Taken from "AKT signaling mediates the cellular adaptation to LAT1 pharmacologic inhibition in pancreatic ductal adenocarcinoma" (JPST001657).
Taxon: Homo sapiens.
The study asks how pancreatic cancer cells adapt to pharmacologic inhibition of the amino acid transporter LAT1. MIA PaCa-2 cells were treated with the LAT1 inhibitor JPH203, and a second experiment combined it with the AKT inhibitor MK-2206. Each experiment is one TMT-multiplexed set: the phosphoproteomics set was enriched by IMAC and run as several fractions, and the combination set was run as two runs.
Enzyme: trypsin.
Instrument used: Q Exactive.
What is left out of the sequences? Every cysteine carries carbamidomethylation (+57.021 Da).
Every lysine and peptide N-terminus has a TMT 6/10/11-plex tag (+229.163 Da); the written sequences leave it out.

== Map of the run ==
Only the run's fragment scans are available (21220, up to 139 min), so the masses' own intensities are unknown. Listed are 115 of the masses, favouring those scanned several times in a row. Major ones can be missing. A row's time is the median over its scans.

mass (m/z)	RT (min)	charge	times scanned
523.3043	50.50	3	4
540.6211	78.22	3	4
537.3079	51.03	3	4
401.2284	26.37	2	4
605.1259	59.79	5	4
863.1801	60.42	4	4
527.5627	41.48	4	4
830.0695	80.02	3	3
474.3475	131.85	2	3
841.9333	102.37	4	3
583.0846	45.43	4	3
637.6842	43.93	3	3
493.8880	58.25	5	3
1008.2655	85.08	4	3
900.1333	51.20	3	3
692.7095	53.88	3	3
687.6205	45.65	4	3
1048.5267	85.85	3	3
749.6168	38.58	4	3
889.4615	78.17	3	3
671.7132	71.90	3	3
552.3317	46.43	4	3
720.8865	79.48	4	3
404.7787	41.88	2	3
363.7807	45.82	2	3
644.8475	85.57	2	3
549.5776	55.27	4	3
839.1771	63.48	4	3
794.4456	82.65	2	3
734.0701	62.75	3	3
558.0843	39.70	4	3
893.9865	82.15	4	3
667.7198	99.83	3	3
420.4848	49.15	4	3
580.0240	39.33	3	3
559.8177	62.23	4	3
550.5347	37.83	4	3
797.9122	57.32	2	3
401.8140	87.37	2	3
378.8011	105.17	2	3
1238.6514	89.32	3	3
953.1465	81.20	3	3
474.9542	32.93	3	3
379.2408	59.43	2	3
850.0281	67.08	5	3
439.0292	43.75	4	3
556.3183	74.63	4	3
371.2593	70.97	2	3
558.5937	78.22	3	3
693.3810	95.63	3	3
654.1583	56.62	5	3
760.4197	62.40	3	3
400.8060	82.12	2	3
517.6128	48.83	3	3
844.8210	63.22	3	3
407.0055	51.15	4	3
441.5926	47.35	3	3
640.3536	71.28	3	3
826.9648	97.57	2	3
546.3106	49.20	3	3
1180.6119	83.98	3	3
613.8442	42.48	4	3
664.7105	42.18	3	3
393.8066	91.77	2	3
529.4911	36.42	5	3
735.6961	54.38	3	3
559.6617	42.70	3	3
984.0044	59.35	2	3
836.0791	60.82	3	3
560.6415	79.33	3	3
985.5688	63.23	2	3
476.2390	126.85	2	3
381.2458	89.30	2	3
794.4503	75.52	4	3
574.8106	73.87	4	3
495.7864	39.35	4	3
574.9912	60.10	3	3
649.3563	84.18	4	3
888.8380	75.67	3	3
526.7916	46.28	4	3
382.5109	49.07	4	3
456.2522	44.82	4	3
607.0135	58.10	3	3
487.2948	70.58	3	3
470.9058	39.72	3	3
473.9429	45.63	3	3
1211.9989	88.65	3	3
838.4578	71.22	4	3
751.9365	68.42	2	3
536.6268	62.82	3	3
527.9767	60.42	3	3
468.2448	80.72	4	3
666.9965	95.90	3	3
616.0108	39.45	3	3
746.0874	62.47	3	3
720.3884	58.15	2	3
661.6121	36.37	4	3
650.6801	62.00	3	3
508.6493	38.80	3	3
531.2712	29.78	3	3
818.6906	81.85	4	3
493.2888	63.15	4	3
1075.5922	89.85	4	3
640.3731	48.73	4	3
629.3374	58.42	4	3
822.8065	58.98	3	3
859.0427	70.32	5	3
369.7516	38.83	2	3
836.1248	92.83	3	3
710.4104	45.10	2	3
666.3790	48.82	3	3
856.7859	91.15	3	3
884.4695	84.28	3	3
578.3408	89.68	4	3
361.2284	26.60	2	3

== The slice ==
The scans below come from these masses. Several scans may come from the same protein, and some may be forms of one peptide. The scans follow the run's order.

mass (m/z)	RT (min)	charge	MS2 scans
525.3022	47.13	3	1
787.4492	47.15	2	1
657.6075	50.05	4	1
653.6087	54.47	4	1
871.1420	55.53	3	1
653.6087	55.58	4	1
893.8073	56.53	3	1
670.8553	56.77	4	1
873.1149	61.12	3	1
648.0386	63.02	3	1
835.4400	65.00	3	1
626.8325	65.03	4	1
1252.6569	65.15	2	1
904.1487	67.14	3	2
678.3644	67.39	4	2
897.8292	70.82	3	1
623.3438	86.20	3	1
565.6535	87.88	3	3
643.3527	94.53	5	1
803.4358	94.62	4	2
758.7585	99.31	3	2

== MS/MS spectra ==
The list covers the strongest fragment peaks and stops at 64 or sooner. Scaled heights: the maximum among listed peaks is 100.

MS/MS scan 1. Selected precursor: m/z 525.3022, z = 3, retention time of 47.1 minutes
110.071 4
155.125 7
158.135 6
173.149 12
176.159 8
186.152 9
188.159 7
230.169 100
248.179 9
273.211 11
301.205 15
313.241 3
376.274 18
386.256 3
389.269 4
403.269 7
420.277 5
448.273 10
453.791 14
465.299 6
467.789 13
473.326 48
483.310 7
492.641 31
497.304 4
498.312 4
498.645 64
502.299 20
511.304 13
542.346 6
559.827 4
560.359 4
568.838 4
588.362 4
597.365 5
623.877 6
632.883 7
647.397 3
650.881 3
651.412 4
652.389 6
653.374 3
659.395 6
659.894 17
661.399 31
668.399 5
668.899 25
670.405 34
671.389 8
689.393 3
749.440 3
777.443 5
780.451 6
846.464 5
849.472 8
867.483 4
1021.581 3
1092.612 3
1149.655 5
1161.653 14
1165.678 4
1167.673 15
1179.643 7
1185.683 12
Fragment annotation: 376.27: y(1) | 473.33: y(2) | 301.21: b(1) | 448.27: b(2) | 403.27: b(3)(2+) | 467.79: b(4)(2+) | 542.35: y(3)-H3PO4 | 671.39: y(4)-H3PO4 | 588.36: y(6)-H3PO4(2+) | 502.30: b(5)-H3PO4(2+) | 273.21: a(1) | 420.28: a(2) | 492.64: p-H3PO4(3+) | 230.17: cleaved tag
Best match: AFKES(+79.97)PK [0.99]

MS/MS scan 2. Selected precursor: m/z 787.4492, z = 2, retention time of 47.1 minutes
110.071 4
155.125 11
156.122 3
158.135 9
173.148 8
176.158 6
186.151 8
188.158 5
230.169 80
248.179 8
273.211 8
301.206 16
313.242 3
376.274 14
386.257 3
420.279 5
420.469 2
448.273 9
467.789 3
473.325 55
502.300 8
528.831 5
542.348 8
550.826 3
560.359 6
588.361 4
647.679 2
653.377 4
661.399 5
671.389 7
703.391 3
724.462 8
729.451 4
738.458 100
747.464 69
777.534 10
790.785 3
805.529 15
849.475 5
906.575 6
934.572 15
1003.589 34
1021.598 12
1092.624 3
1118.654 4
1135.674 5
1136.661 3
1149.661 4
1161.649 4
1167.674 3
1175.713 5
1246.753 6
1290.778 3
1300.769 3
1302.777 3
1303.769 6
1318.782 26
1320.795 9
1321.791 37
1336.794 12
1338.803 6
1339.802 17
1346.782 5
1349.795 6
The same neutral mass as scan 1, at another charge and at about the same time. The peaks in common include that scan's b(1), b(2), b(4)(2+), y(1) and y(2).
Fragment annotation: 376.27: y(1) | 473.33: y(2) | 301.21: b(1) | 448.27: b(2) | 805.53: b(3) | 934.57: b(4) | 467.79: b(4)(2+) | 542.35: y(3)-H3PO4 | 671.39: y(4)-H3PO4 | 1175.71: y(6)-H3PO4 | 588.36: y(6)-H3PO4(2+) | 1003.59: b(5)-H3PO4 | 502.30: b(5)-H3PO4(2+) | 550.83: b(6)-H3PO4(2+) | 273.21: a(1) | 420.28: a(2) | 777.53: a(3) | 906.58: a(4) | 738.46: p-H3PO4(2+) | 230.17: cleaved tag
Best match: AFKES(+79.97)PK [0.99]

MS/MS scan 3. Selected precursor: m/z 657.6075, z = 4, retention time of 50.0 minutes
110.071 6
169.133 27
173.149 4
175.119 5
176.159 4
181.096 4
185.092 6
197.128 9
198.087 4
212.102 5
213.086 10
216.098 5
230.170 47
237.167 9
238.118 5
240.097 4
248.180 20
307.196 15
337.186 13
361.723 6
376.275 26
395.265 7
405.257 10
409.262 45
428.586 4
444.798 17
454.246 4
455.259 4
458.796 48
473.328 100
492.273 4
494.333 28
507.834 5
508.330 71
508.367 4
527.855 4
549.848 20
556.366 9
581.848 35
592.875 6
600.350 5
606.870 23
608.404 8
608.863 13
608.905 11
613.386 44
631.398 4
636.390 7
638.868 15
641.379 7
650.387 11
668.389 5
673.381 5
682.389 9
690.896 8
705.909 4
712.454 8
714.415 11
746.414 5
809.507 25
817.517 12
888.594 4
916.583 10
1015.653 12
Fragment annotation: 376.28: y(1) | 473.33: y(2) | 237.17: y(2)(2+) | 454.25: y(6)(2+) | 817.52: b(3) | 409.26: b(3)(2+) | 916.58: b(4) | 458.80: b(4)(2+) | 1015.65: b(5) | 508.33: b(5)(2+) | 581.85: b(6)(2+) | 638.87: b(7)(2+) | 682.39: b(8)(2+) | 746.41: b(9)(2+) | 556.37: y(3)-H3PO4 | 613.39: y(4)-H3PO4 | 307.20: y(4)-H3PO4(2+) | 712.45: y(5)-H3PO4 | 809.51: y(6)-H3PO4 | 405.26: y(6)-H3PO4(2+) | 673.38: b(8)-H2O(2+) | 888.59: a(4) | 169.13: int PV-CO | 197.13: int PV | 198.09: int SQ-H2O | 216.10: int SQ | 230.17: cleaved tag
Best match: KTEVVM(+15.99)NSQQTPVGT(+79.97)PK [0.99]

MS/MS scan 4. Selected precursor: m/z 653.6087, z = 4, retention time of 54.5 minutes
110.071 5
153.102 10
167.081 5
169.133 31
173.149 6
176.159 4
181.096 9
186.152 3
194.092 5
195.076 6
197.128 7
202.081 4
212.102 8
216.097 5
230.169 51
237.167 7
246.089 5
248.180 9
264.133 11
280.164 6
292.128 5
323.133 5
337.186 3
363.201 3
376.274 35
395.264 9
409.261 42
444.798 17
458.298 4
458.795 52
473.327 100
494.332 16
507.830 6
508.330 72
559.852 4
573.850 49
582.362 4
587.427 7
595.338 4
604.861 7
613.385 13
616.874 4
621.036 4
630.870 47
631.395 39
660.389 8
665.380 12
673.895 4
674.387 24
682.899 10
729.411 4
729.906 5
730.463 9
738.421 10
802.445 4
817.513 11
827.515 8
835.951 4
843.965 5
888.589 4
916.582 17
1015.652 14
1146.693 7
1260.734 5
Against scan 3, this peptide measures about 16.00 Da lighter. The peaks in common include scan 3's b(3)(2+), b(4), b(4)(2+), b(5), b(5)(2+), y(1), y(2) and y(2)(2+). Moved by the same mass, divided by the ion's charge: scan 3's b(6)(2+) to 573.85, b(7)(2+) to 630.87, b(8)(2+) to 674.39, b(9)(2+) to 738.42.
Fragment annotation: 376.27: y(1) | 473.33: y(2) | 237.17: y(2)(2+) | 631.40: y(4) | 730.46: y(5) | 827.52: y(6) | 587.43: b(1) | 817.51: b(3) | 409.26: b(3)(2+) | 916.58: b(4) | 458.80: b(4)(2+) | 1015.65: b(5) | 508.33: b(5)(2+) | 1146.69: b(6) | 573.85: b(6)(2+) | 1260.73: b(7) | 630.87: b(7)(2+) | 674.39: b(8)(2+) | 738.42: b(9)(2+) | 802.45: b(10)(2+) | 613.39: y(4)-H2O | 665.38: b(8)-H2O(2+) | 729.41: b(9)-H2O(2+) | 729.91: b(9)-NH3(2+) | 843.97: b(11)-H3PO4(2+) | 888.59: a(4) | 169.13: int PV-CO | 197.13: int PV | 202.08: int NS | 216.10: int SQ | 246.09: int MN | 230.17: cleaved tag
Best match: KTEVVMNSQQT(+79.97)PVGTPK [0.90]; alternatively KTEVVMNS(+79.97)QQTPVGTPK [0.05]
The peaks do not settle the modification site.

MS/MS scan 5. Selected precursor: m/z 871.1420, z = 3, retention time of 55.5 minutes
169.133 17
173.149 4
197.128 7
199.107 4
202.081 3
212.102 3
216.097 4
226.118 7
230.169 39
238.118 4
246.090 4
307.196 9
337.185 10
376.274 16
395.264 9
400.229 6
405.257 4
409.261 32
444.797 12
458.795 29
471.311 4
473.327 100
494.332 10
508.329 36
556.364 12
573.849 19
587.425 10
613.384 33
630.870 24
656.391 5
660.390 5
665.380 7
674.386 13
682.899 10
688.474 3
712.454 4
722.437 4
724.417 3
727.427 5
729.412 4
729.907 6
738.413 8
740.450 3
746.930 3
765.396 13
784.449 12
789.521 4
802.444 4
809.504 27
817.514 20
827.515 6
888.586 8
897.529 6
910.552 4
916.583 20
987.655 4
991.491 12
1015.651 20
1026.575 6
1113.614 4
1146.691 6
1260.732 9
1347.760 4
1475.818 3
Same neutral mass as scan 4, at another charge. A modification may sit on another residue here, which would move the fragments between the two sites. Shared peaks include that scan's b(6)(2+), b(7), b(7)(2+), b(8)(2+), b(9)(2+), b(10)(2+), y(1) and y(2).
Fragment annotation: 376.27: y(1) | 473.33: y(2) | 587.43: b(1) | 688.47: b(2) | 817.51: b(3) | 409.26: b(3)(2+) | 916.58: b(4) | 458.80: b(4)(2+) | 1015.65: b(5) | 508.33: b(5)(2+) | 1146.69: b(6) | 573.85: b(6)(2+) | 1260.73: b(7) | 630.87: b(7)(2+) | 1347.76: b(8) | 674.39: b(8)(2+) | 1475.82: b(9) | 738.41: b(9)(2+) | 802.44: b(10)(2+) | 556.36: y(3)-H3PO4 | 613.38: y(4)-H3PO4 | 307.20: y(4)-H3PO4(2+) | 712.45: y(5)-H3PO4 | 809.50: y(6)-H3PO4 | 405.26: y(6)-H3PO4(2+) | 910.55: y(7)-H3PO4 | 665.38: b(8)-H2O(2+) | 729.41: b(9)-H2O(2+) | 729.91: b(9)-NH3(2+) | 789.52: a(3) | 888.59: a(4) | 987.66: a(5) | 169.13: int PV-CO | 197.13: int PV | 199.11: int TP | 202.08: int NS | 216.10: int SQ | 246.09: int MN | 230.17: cleaved tag
Best match: KTEVVMNSQQTPVGT(+79.97)PK [0.99]

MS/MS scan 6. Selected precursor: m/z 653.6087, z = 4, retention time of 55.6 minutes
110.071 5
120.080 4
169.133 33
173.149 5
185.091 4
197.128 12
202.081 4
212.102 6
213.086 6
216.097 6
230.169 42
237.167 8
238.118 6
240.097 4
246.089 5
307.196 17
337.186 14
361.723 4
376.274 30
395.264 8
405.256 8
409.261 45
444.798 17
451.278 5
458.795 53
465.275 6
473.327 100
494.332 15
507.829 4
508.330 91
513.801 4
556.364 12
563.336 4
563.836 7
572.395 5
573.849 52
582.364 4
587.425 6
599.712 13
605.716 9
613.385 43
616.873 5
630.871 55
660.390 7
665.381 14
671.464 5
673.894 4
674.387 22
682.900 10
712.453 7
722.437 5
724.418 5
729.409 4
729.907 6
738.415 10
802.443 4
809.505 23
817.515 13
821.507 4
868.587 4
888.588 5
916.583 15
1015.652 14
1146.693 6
Same precursor as scan 4. A modification may sit on another residue here, which would move the fragments between the two sites. Recurring here: that scan's b(6)(2+), b(7)(2+), b(8)(2+), b(9)(2+), b(10)(2+), y(1), y(2) and y(2)(2+).
Fragment annotation: 376.27: y(1) | 473.33: y(2) | 237.17: y(2)(2+) | 587.43: b(1) | 817.52: b(3) | 409.26: b(3)(2+) | 916.58: b(4) | 458.80: b(4)(2+) | 1015.65: b(5) | 508.33: b(5)(2+) | 1146.69: b(6) | 573.85: b(6)(2+) | 630.87: b(7)(2+) | 674.39: b(8)(2+) | 738.42: b(9)(2+) | 802.44: b(10)(2+) | 556.36: y(3)-H3PO4 | 613.39: y(4)-H3PO4 | 307.20: y(4)-H3PO4(2+) | 712.45: y(5)-H3PO4 | 809.51: y(6)-H3PO4 | 405.26: y(6)-H3PO4(2+) | 665.38: b(8)-H2O(2+) | 729.41: b(9)-H2O(2+) | 729.91: b(9)-NH3(2+) | 888.59: a(4) | 169.13: int PV-CO | 197.13: int PV | 202.08: int NS | 216.10: int SQ | 246.09: int MN | 230.17: cleaved tag
Best match: KTEVVMNSQQTPVGT(+79.97)PK [0.99]

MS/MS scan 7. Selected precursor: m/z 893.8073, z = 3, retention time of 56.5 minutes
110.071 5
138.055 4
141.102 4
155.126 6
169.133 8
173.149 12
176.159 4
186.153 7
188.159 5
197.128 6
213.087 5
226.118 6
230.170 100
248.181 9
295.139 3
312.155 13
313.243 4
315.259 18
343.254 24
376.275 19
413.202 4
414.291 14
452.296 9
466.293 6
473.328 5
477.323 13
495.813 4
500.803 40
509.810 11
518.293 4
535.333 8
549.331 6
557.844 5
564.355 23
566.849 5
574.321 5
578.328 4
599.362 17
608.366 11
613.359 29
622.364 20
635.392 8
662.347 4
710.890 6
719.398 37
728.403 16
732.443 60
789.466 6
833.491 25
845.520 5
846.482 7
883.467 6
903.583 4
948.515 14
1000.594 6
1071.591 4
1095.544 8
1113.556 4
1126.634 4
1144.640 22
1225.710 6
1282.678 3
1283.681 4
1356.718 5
Fragment annotation: 376.28: y(1) | 477.32: y(2) | 564.36: y(3) | 635.39: y(4) | 732.44: y(5) | 833.49: y(6) | 948.52: y(7) | 1144.64: y(9) | 1356.72: y(11) | 343.25: b(1) | 414.29: b(2) | 574.32: b(3) | 466.29: b(4)(2+) | 662.35: b(7)(2+) | 1126.63: y(9)-H2O | 1000.59: b(5)-H3PO4 | 500.80: b(5)-H3PO4(2+) | 549.33: b(6)-H3PO4(2+) | 1225.71: b(7)-H3PO4 | 613.36: b(7)-H3PO4(2+) | 719.40: b(9)-H3PO4(2+) | 315.26: a(1) | 169.13: int PV-CO | 197.13: int PV | 213.09: int PD | 226.12: int PQ | 312.16: int DPV | 413.20: int PVDT | 518.29: int CK | 230.17: cleaved tag
Best match: IACKS(+79.97)PQPDPVDTPASTK [0.99]

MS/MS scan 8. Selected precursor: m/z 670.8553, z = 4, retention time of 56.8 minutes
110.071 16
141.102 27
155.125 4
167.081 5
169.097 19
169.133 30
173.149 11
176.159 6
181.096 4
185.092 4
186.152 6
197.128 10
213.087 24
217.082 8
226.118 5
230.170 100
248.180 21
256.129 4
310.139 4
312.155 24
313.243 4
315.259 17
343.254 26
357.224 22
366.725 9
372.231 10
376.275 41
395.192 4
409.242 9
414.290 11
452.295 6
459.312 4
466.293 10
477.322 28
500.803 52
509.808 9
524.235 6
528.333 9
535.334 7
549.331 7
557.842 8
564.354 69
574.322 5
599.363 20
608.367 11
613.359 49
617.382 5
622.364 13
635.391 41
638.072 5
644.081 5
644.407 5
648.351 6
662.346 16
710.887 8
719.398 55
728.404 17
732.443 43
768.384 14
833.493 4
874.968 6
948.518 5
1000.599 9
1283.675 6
Fragment annotation: 376.28: y(1) | 477.32: y(2) | 564.35: y(3) | 635.39: y(4) | 732.44: y(5) | 366.73: y(5)(2+) | 833.49: y(6) | 948.52: y(7) | 343.25: b(1) | 414.29: b(2) | 574.32: b(3) | 466.29: b(4)(2+) | 662.35: b(7)(2+) | 768.38: b(9)(2+) | 459.31: y(2)-H2O | 617.38: y(4)-H2O | 1000.60: b(5)-H3PO4 | 500.80: b(5)-H3PO4(2+) | 549.33: b(6)-H3PO4(2+) | 613.36: b(7)-H3PO4(2+) | 719.40: b(9)-H3PO4(2+) | 874.97: b(12)-H3PO4(2+) | 315.26: a(1) | 141.10: int PA-CO | 169.10: int PA | 169.13: int PV-CO | 185.09: int PD-CO | 197.13: int PV | 213.09: int PD | 217.08: int DT | 226.12: int PQ | 256.13: int PAS | 310.14: int PDP | 312.16: int DPV | 524.24: int PDPVD | 230.17: cleaved tag
Best match: IACKS(+79.97)PQPDPVDTPASTK with an M+1 precursor [0.99]

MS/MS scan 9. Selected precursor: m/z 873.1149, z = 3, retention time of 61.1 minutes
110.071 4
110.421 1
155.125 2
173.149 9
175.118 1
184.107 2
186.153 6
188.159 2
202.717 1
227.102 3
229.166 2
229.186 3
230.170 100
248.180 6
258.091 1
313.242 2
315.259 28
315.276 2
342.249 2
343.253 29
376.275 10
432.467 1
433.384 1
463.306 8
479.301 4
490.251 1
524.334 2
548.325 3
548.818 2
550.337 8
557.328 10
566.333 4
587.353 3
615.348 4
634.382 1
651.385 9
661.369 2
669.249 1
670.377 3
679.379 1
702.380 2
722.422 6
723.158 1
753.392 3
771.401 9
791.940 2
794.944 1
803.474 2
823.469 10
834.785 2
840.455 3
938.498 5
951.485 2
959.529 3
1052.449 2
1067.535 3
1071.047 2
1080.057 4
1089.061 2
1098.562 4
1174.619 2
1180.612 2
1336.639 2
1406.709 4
Fragment annotation: 376.28: y(1) | 463.31: y(2) | 550.34: y(3) | 651.39: y(4) | 722.42: y(5) | 823.47: y(6) | 938.50: y(7) | 1067.54: y(8) | 1180.61: y(9) | 1406.71: y(11) | 343.25: b(1) | 479.30: b(4)(2+) | 1089.06: y(16)-H3PO4(2+) | 557.33: b(6)-H3PO4(2+) | 670.38: b(8)-H3PO4(2+) | 315.26: a(1) | 840.46: p-H3PO4(3+) | 615.35: int PCK | 702.38: int PCKS | 230.17: cleaved tag
Best match: IPCKSS(+79.97)PELEDTATSSK [0.85]; alternatively IPCKS(+79.97)SPELEDTATSSK [0.15]
The peaks do not settle the modification site.

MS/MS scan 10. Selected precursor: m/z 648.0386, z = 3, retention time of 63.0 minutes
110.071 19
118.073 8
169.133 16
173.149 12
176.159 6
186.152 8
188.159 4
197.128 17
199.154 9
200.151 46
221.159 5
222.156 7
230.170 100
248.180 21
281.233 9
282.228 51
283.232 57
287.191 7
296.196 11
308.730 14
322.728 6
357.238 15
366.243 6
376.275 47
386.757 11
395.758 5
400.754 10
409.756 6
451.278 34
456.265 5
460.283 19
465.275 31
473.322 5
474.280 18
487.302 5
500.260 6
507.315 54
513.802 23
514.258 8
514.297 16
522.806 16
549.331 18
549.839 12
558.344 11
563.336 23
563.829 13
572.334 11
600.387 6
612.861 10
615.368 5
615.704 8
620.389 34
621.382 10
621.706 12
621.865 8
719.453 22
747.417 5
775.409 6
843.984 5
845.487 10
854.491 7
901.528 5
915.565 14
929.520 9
Fragment annotation: 376.28: y(1) | 507.32: y(2) | 287.19: b(1) | 322.73: b(2)(2+) | 366.24: b(3)(2+) | 514.26: b(5)(2+) | 357.24: b(3)-H2O(2+) | 400.75: b(4)-H3PO4(2+) | 465.28: b(5)-H3PO4(2+) | 513.80: b(6)-H3PO4(2+) | 563.34: b(7)-H3PO4(2+) | 775.41: b(10)-NH3(2+) | 296.20: int PVV | 230.17: cleaved tag
Best match: GKSS(+79.97)EPVVIMK [0.55]; alternatively GKS(+79.97)SEPVVIMK [0.40]
The peaks do not settle the modification site.

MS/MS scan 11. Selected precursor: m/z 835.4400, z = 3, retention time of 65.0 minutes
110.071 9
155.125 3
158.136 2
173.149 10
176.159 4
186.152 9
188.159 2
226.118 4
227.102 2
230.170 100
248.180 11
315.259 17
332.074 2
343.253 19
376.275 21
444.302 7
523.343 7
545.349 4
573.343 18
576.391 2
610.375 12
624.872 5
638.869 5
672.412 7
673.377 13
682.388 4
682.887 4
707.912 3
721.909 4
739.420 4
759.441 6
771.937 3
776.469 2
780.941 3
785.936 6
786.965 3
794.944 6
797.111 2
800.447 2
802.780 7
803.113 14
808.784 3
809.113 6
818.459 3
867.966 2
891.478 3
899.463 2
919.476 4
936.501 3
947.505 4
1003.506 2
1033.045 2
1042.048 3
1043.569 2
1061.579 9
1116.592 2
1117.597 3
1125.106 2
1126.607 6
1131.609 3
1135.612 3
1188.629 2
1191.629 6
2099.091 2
Fragment annotation: 376.28: y(1) | 523.34: y(2) | 610.38: y(3) | 739.42: y(4) | 1061.58: y(7) | 343.25: b(1) | 444.30: b(2) | 573.34: b(3) | 672.41: b(4) | 759.44: b(5) | 919.48: b(6) | 638.87: b(7)(2+) | 818.46: y(5)-H2O | 947.51: y(6)-NH3 | 1043.57: y(7)-H2O | 867.97: y(11)-H3PO4(2+) | 673.38: b(8)-H3PO4(2+) | 721.91: b(9)-H3PO4(2+) | 785.94: b(10)-H3PO4(2+) | 315.26: a(1) | 545.35: a(3) | 891.48: a(6) | 802.78: p-H3PO4(3+) | 226.12: int PQ | 227.10: int PE | 230.17: cleaved tag | 803.11: p-H3PO4(3+) M+1
Best match: ITEVSCKS(+79.97)PQPESFK [0.99]

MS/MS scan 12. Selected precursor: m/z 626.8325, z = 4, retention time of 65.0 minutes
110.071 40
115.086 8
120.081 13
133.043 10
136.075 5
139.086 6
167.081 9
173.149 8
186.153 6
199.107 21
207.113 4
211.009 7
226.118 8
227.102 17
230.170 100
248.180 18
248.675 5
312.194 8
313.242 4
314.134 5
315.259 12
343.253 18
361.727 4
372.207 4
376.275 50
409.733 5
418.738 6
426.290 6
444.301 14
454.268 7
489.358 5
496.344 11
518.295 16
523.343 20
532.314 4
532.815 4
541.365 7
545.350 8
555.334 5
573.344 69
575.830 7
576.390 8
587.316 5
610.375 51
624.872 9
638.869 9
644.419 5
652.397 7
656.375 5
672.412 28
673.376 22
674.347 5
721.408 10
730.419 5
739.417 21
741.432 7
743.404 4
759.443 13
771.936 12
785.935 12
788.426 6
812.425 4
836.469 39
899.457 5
The same neutral mass as scan 11, at another charge and at about the same time. The peaks in common include that scan's b(3), b(4), b(5), b(7)(2+), y(1), y(2), y(3) and y(4).
Fragment annotation: 376.28: y(1) | 523.34: y(2) | 610.38: y(3) | 739.42: y(4) | 836.47: y(5) | 418.74: y(5)(2+) | 343.25: b(1) | 444.30: b(2) | 573.34: b(3) | 672.41: b(4) | 759.44: b(5) | 638.87: b(7)(2+) | 721.41: y(4)-H2O | 409.73: y(5)-H2O(2+) | 426.29: b(2)-H2O | 555.33: b(3)-H2O | 741.43: b(5)-H2O | 673.38: b(8)-H3PO4(2+) | 785.94: b(10)-H3PO4(2+) | 315.26: a(1) | 545.35: a(3) | 644.42: a(4) | 199.11: int PE-CO | 226.12: int PQ | 227.10: int PE | 314.13: int PES | 518.30: int CK | 120.08: imm(F) | 133.04: imm(C(cam)) | 230.17: cleaved tag
Best match: ITEVSCKS(+79.97)PQPESFK [0.99]

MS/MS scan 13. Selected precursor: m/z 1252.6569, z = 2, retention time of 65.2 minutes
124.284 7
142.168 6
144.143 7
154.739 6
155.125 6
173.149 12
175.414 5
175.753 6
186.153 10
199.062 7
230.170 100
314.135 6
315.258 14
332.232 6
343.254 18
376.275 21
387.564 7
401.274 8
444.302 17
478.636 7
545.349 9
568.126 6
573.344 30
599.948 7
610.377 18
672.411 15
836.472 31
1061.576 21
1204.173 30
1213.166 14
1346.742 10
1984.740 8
The same neutral mass as scan 11, in a different charge state and at about the same time. The peaks in common include scan 11's b(1), b(2), b(3), b(4), y(1), y(3) and y(7).
Fragment annotation: 376.28: y(1) | 610.38: y(3) | 836.47: y(5) | 1061.58: y(7) | 343.25: b(1) | 444.30: b(2) | 573.34: b(3) | 672.41: b(4) | 315.26: a(1) | 545.35: a(3) | 314.14: int PES | 230.17: cleaved tag
Best match: ITEVSCKS(+79.97)PQPESFK [0.80]; alternatively ITEVS(+79.97)CKSPQPESFK [0.15]
The peaks do not settle the modification site.

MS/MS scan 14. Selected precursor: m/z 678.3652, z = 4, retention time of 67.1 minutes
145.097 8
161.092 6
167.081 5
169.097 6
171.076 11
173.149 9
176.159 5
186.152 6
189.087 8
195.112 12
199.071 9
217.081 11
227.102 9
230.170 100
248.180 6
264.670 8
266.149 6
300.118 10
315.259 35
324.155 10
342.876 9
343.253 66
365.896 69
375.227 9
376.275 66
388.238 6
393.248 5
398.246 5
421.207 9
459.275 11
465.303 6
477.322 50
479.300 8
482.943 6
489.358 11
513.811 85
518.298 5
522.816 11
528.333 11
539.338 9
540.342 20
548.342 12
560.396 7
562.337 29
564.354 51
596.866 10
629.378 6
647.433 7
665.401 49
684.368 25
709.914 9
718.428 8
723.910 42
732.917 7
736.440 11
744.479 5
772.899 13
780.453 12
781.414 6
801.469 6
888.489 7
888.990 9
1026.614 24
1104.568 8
Fragment annotation: 376.28: y(1) | 477.32: y(2) | 564.35: y(3) | 665.40: y(4) | 736.44: y(5) | 343.25: b(1) | 479.30: b(4)(2+) | 772.90: b(9)(2+) | 718.43: y(5)-H2O | 1026.61: b(5)-H3PO4 | 513.81: b(5)-H3PO4(2+) | 562.34: b(6)-H3PO4(2+) | 723.91: b(9)-H3PO4(2+) | 780.45: b(10)-H3PO4(2+) | 888.49: b(12)-H3PO4(2+) | 315.26: a(1) | 161.09: int TS-CO | 171.08: int TS-H2O | 189.09: int TS | 195.11: int PP | 199.07: int TD-H2O | 217.08: int TD | 227.10: int PE | 324.16: int PPE | 421.21: int PPPE | 518.30: int CK | 230.17: cleaved tag | 888.99: b(12)-H3PO4(2+) M+1
Best match: IPCKS(+79.97)PPPELTDTATSTK [0.99]

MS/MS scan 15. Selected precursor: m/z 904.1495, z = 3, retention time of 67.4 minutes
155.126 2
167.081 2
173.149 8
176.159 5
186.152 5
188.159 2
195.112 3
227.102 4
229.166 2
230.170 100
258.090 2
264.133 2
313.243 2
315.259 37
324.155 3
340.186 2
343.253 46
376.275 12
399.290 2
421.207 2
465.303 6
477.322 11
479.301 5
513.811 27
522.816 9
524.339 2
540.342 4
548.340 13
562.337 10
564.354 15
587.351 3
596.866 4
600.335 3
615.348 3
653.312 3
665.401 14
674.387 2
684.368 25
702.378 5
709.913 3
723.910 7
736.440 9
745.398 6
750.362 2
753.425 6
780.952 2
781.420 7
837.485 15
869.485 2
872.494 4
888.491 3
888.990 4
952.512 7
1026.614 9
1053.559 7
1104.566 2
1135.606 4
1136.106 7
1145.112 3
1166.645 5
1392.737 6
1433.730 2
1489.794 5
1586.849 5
Same neutral mass as scan 14, in a different charge state and at about the same time. Recurring here: scan 14's b(1), b(4)(2+), y(1), y(2), y(3), y(4) and y(5).
Fragment annotation: 376.28: y(1) | 477.32: y(2) | 564.35: y(3) | 665.40: y(4) | 736.44: y(5) | 837.49: y(6) | 952.51: y(7) | 1053.56: y(8) | 1166.65: y(9) | 1392.74: y(11) | 1489.79: y(12) | 745.40: y(12)(2+) | 1586.85: y(13) | 343.25: b(1) | 600.34: b(3) | 479.30: b(4)(2+) | 1135.61: y(17)-H3PO4(2+) | 1026.61: b(5)-H3PO4 | 513.81: b(5)-H3PO4(2+) | 562.34: b(6)-H3PO4(2+) | 723.91: b(9)-H3PO4(2+) | 888.49: b(12)-H3PO4(2+) | 315.26: a(1) | 195.11: int PP | 227.10: int PE | 258.09: int PC | 324.16: int PPE | 340.19: int PEL | 421.21: int PPPE | 615.35: int PCK | 653.31: int PPELTD | 230.17: cleaved tag | 888.99: b(12)-H3PO4(2+) M+1 | 1136.11: y(17)-H3PO4(2+) M+1
Best match: IPCKS(+79.97)PPPELTDTATSTK [0.99]

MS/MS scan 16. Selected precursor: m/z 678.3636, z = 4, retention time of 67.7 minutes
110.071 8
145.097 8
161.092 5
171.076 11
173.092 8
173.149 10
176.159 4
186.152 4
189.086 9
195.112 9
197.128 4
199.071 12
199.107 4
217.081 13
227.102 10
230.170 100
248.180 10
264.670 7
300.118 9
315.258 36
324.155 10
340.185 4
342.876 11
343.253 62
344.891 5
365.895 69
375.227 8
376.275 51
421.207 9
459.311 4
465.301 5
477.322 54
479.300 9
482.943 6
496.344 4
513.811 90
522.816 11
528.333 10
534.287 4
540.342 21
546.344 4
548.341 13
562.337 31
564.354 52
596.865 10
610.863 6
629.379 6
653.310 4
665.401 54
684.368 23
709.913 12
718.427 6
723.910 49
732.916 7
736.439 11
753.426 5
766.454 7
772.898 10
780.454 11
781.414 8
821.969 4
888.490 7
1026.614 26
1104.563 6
The same neutral mass as scan 15, in a different charge state and at about the same time. The peaks in common include that scan's b(1), b(4)(2+), y(1), y(2), y(3), y(4) and y(5).
Fragment annotation: 376.28: y(1) | 477.32: y(2) | 564.35: y(3) | 665.40: y(4) | 736.44: y(5) | 343.25: b(1) | 479.30: b(4)(2+) | 772.90: b(9)(2+) | 459.31: y(2)-H2O | 546.34: y(3)-H2O | 718.43: y(5)-H2O | 1026.61: b(5)-H3PO4 | 513.81: b(5)-H3PO4(2+) | 562.34: b(6)-H3PO4(2+) | 610.86: b(7)-H3PO4(2+) | 723.91: b(9)-H3PO4(2+) | 780.45: b(10)-H3PO4(2+) | 888.49: b(12)-H3PO4(2+) | 315.26: a(1) | 145.10: int TA-CO | 161.09: int TS-CO | 171.08: int TS-H2O | 173.09: int TA | 189.09: int TS | 195.11: int PP | 199.07: int TD-H2O | 199.11: int PE-CO | 217.08: int TD | 227.10: int PE | 324.16: int PPE | 340.19: int PEL | 421.21: int PPPE | 534.29: int PPPEL | 653.31: int PPELTD | 230.17: cleaved tag
Best match: IPCKS(+79.97)PPPELTDTATSTK [0.99]

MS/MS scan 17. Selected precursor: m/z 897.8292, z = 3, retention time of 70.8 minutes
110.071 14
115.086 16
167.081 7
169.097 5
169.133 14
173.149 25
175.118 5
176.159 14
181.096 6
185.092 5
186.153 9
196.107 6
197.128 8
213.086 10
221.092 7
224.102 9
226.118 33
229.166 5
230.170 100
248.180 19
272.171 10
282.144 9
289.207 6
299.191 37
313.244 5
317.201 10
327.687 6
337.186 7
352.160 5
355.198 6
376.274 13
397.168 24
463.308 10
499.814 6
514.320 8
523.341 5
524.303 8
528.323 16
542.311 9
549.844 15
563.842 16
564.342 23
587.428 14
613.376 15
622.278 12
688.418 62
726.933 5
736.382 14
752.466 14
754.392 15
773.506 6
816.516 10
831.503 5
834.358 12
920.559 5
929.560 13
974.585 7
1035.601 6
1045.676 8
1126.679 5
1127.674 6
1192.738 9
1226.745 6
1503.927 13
Fragment annotation: 376.27: y(1) | 463.31: y(2) | 688.42: y(4) | 1045.68: y(5) | 523.34: y(5)(2+) | 1192.74: y(6) | 1503.93: y(9) | 752.47: y(9)(2+) | 831.50: y(11)(2+) | 929.56: y(13)(2+) | 1035.60: y(15)(2+) | 397.17: b(1) | 622.28: b(3) | 834.36: b(5) | 920.56: y(13)-H2O(2+) | 524.30: b(3)-H3PO4 | 736.38: b(5)-H3PO4 | 355.20: int PVGT | 816.52: int PTIFK | 230.17: cleaved tag
Best match: S(+79.97)PQPDPVGTPTIFKPQSK [0.99]

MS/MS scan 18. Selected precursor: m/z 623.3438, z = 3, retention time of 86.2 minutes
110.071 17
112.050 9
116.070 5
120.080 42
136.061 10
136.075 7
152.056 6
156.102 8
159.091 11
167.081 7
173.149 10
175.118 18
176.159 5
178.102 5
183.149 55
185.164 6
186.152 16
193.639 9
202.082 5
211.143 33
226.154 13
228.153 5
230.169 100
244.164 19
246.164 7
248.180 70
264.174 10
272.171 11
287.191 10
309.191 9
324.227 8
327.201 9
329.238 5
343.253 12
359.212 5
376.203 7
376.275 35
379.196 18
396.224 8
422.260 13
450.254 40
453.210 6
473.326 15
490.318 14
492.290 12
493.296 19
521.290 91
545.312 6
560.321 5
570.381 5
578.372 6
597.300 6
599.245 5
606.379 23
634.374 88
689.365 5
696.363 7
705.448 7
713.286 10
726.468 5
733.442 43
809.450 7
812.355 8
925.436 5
Fragment annotation: no assignments
Best match: unassigned

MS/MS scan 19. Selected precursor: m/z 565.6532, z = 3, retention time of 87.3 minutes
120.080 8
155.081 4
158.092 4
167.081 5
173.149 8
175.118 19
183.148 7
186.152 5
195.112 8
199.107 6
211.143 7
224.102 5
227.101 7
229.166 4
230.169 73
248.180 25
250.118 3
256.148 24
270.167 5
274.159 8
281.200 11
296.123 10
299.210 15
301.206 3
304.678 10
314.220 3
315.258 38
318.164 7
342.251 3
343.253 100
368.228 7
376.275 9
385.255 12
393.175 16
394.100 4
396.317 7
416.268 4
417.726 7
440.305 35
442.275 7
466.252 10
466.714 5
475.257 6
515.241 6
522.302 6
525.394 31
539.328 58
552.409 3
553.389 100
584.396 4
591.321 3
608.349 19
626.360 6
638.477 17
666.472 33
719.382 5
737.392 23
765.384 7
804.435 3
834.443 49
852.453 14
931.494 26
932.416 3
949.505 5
Fragment annotation: 175.12: y(1) | 385.26: y(3) | 442.28: y(4) | 539.33: y(5) | 270.17: y(5)(2+) | 932.42: y(8) | 466.71: y(8)(2+) | 515.24: y(9)(2+) | 343.25: b(1) | 440.31: b(2) | 553.39: b(3) | 666.47: b(4) | 158.09: y(1)-NH3 | 368.23: y(3)-NH3 | 522.30: y(5)-NH3 | 608.35: y(6)-H3PO4 | 304.68: y(6)-H3PO4(2+) | 737.39: y(7)-H3PO4 | 834.44: y(8)-H3PO4 | 417.73: y(8)-H3PO4(2+) | 931.49: y(9)-H3PO4 | 466.25: y(9)-H3PO4(2+) | 315.26: a(1) | 525.39: a(3) | 638.48: a(4) | 155.08: int PG | 183.15: int PL-CO | 195.11: int PP | 199.11: int PE-CO | 211.14: int PL | 227.10: int PE | 394.10: int PES(+79.97) | 230.17: cleaved tag
Best match: LPLLPPES(+79.97)PGPLR [0.99]

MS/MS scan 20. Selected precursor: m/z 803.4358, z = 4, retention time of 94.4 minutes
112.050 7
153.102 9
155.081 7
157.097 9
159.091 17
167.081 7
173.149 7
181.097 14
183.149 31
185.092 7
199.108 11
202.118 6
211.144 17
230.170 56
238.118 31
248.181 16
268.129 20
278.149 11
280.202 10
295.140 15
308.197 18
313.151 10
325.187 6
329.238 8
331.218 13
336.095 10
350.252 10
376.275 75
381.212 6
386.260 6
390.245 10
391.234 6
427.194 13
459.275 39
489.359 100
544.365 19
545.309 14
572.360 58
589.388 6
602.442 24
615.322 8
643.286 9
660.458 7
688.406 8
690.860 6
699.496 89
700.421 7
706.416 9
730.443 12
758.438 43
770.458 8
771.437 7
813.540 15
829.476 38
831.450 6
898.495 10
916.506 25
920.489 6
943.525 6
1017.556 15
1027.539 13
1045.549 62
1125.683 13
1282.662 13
Fragment annotation: 376.28: y(1) | 489.36: y(2) | 602.44: y(3) | 699.50: y(4) | 350.25: y(4)(2+) | 813.54: y(5) | 1125.68: y(8) | 331.22: b(1) | 459.28: b(2) | 572.36: b(3) | 758.44: b(4) | 829.48: b(5) | 916.51: b(6) | 1045.55: b(7) | 898.50: b(6)-H2O | 1027.54: b(7)-H2O | 1282.66: b(10)-H3PO4 | 544.37: a(3) | 730.44: a(4) | 1017.56: a(7) | 155.08: int PG | 157.10: int PS-CO | 167.08: int PS-H2O | 181.10: int PT-H2O | 183.15: int PL-CO | 185.09: int PS | 199.11: int PT | 211.14: int PL | 295.14: int PSQ-H2O | 308.20: int PPL | 313.15: int PSQ | 325.19: int NPI | 336.10: int PGT(+79.97) | 427.19: int PSQN | 643.29: int PGT(+79.97)PPL | 159.09: imm(W) | 230.17: cleaved tag
Best match: TQLWASEPGT(+79.97)PPLPTSLPSQNPILK [0.90]; alternatively TQLWASEPGTPPLPTS(+79.97)LPSQNPILK [0.05]
The peaks do not settle the modification site.

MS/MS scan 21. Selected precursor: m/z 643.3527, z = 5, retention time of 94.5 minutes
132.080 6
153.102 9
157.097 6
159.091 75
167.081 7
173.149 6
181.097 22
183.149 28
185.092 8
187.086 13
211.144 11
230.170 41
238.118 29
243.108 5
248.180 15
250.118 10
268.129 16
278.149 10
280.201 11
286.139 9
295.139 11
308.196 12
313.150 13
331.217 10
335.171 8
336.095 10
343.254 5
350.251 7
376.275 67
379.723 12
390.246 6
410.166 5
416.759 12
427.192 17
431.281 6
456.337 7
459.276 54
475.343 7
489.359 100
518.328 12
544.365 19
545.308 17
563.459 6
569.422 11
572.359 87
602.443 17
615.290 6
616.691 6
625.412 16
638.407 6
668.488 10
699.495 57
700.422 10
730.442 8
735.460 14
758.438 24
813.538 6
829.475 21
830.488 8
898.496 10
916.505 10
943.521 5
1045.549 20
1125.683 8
Fragment annotation: 376.28: y(1) | 489.36: y(2) | 602.44: y(3) | 699.50: y(4) | 350.25: y(4)(2+) | 813.54: y(5) | 1125.68: y(8) | 331.22: b(1) | 459.28: b(2) | 572.36: b(3) | 758.44: b(4) | 829.48: b(5) | 916.51: b(6) | 1045.55: b(7) | 898.50: b(6)-H2O | 431.28: a(2) | 544.37: a(3) | 730.44: a(4) | 157.10: int PS-CO | 167.08: int PS-H2O | 183.15: int PL-CO | 185.09: int PS | 211.14: int PL | 243.11: int QN | 268.13: int PTS-H2O | 286.14: int PTS | 295.14: int PSQ-H2O | 308.20: int PPL | 313.15: int PSQ | 336.10: int PGT(+79.97) | 427.19: int PSQN | 159.09: imm(W) | 230.17: cleaved tag
Best match: TQLWASEPGT(+79.97)PPLPTSLPSQNPILK with an M+2 precursor [0.80]; alternatively TQLWASEPGTPPLPTS(+79.97)LPSQNPILK with an M+2 precursor [0.10]; alternatively TQLWASEPGTPPLPT(+79.97)SLPSQNPILK with an M+2 precursor [0.05]
The peaks do not settle the modification site.

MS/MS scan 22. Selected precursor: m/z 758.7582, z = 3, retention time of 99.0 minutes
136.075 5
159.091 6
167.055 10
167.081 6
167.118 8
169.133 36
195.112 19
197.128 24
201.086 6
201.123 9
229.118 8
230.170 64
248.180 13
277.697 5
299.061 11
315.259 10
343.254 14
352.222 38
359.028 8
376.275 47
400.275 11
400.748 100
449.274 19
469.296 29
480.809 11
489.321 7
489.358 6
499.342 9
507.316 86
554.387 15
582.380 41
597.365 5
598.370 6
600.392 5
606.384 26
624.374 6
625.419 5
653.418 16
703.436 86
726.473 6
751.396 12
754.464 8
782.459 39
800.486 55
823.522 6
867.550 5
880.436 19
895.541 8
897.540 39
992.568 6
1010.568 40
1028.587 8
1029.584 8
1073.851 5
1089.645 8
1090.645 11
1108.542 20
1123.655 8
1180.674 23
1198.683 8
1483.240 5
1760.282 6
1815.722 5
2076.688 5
Fragment annotation: 376.28: y(1) | 507.32: y(2) | 606.38: y(3) | 703.44: y(4) | 352.22: y(4)(2+) | 800.49: y(5) | 400.75: y(5)(2+) | 897.54: y(6) | 449.27: y(6)(2+) | 343.25: b(1) | 400.28: b(2) | 751.40: b(5) | 880.44: b(6) | 1108.54: b(8) | 469.30: b(3)-H3PO4 | 582.38: b(4)-H3PO4 | 653.42: b(5)-H3PO4 | 782.46: b(6)-H3PO4 | 895.54: b(7)-H3PO4 | 1010.57: b(8)-H3PO4 | 1123.66: b(9)-H3PO4 | 1180.67: b(10)-H3PO4 | 315.26: a(1) | 167.12: int PP-CO | 169.13: int VP-CO | 195.11: int PP | 197.13: int VP | 201.09: int AE | 201.12: int ID-CO | 229.12: int ID | 230.17: cleaved tag
Best match: LGS(+79.97)IAEIDLGVPPPVMK [0.99]

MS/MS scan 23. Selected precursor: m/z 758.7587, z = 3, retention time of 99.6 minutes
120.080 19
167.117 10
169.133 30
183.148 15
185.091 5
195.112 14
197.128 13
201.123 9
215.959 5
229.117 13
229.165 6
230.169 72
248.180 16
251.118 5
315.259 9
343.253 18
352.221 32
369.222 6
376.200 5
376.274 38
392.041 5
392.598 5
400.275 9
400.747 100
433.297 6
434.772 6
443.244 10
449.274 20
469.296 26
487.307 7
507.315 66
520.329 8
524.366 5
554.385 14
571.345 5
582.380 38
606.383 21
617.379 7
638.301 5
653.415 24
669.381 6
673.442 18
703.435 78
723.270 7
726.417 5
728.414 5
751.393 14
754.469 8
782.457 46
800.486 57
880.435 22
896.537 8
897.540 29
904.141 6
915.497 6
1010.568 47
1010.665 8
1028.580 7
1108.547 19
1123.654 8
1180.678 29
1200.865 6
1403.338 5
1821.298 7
The same precursor as scan 22. Shared peaks include that scan's y(2), y(3), y(4), y(4)(2+), y(5), y(5)(2+), y(6) and y(6)(2+).
Fragment annotation: 376.27: y(1) | 507.32: y(2) | 606.38: y(3) | 703.44: y(4) | 352.22: y(4)(2+) | 800.49: y(5) | 400.75: y(5)(2+) | 897.54: y(6) | 449.27: y(6)(2+) | 343.25: b(1) | 400.28: b(2) | 751.39: b(5) | 880.44: b(6) | 1108.55: b(8) | 469.30: b(3)-H3PO4 | 582.38: b(4)-H3PO4 | 653.42: b(5)-H3PO4 | 782.46: b(6)-H3PO4 | 1010.57: b(8)-H3PO4 | 1123.65: b(9)-H3PO4 | 1180.68: b(10)-H3PO4 | 315.26: a(1) | 167.12: int PP-CO | 169.13: int VP-CO | 195.11: int PP | 197.13: int VP | 201.12: int ID-CO | 229.12: int ID | 230.17: cleaved tag
Best match: LGS(+79.97)IAEIDLGVPPPVMK [0.99]

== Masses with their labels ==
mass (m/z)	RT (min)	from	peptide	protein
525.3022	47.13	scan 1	AFKES(+79.97)PK	MKI67
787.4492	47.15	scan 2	AFKES(+79.97)PK	MKI67
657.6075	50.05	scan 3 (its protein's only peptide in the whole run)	KTEVVM(+15.99)NSQQTPVGT(+79.97)PK	PALM (rests on one peptide)
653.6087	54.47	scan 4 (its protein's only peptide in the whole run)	KTEVVMNSQQT(+79.97)PVGTPK (site uncertain)	PALM (rests on one peptide)
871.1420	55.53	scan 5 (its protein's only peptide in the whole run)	KTEVVMNSQQTPVGT(+79.97)PK	PALM (rests on one peptide)
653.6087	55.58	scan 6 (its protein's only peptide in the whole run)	KTEVVMNSQQTPVGT(+79.97)PK	PALM (rests on one peptide)
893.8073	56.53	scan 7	IACKS(+79.97)PQPDPVDTPASTK	MKI67
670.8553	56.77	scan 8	IACKS(+79.97)PQPDPVDTPASTK with an M+1 precursor	MKI67
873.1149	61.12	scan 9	IPCKSS(+79.97)PELEDTATSSK (site uncertain)	MKI67
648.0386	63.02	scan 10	GKSS(+79.97)EPVVIMK (site uncertain)	MKI67
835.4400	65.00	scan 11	ITEVSCKS(+79.97)PQPESFK	MKI67
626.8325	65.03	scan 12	ITEVSCKS(+79.97)PQPESFK	MKI67
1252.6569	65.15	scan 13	ITEVSCKS(+79.97)PQPESFK (site uncertain)	MKI67
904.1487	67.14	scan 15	IPCKS(+79.97)PPPELTDTATSTK	MKI67
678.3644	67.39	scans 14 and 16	IPCKS(+79.97)PPPELTDTATSTK	MKI67
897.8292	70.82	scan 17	S(+79.97)PQPDPVGTPTIFKPQSK	MKI67
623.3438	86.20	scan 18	unassigned	-
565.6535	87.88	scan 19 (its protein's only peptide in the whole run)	LPLLPPES(+79.97)PGPLR	SCRIB (rests on one peptide)
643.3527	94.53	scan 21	TQLWASEPGT(+79.97)PPLPTSLPSQNPILK with an M+2 precursor (site uncertain)	SRRT
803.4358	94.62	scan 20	TQLWASEPGT(+79.97)PPLPTSLPSQNPILK (site uncertain)	SRRT
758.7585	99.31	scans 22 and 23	LGS(+79.97)IAEIDLGVPPPVMK	SRRT

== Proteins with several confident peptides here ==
- Scans 1, 2, 7, 8, 9, 10, 11, 12, 13, 14, 15, 16 and 17: 7 peptides of Proliferation marker protein Ki-67 (MKI67, P46013). These scans cover residues 2223-2240, 2340-2357, 2459-2473, 2524-2530, 2584-2601, 2823-2839 and 3039-3049 of its 3256 residues.
- Scans 20, 21, 22 and 23: 2 peptides of Serrate RNA effector molecule homolog (SRRT, Q9BXP5). These scans cover residues 134-150 and 535-559 of its 876 residues.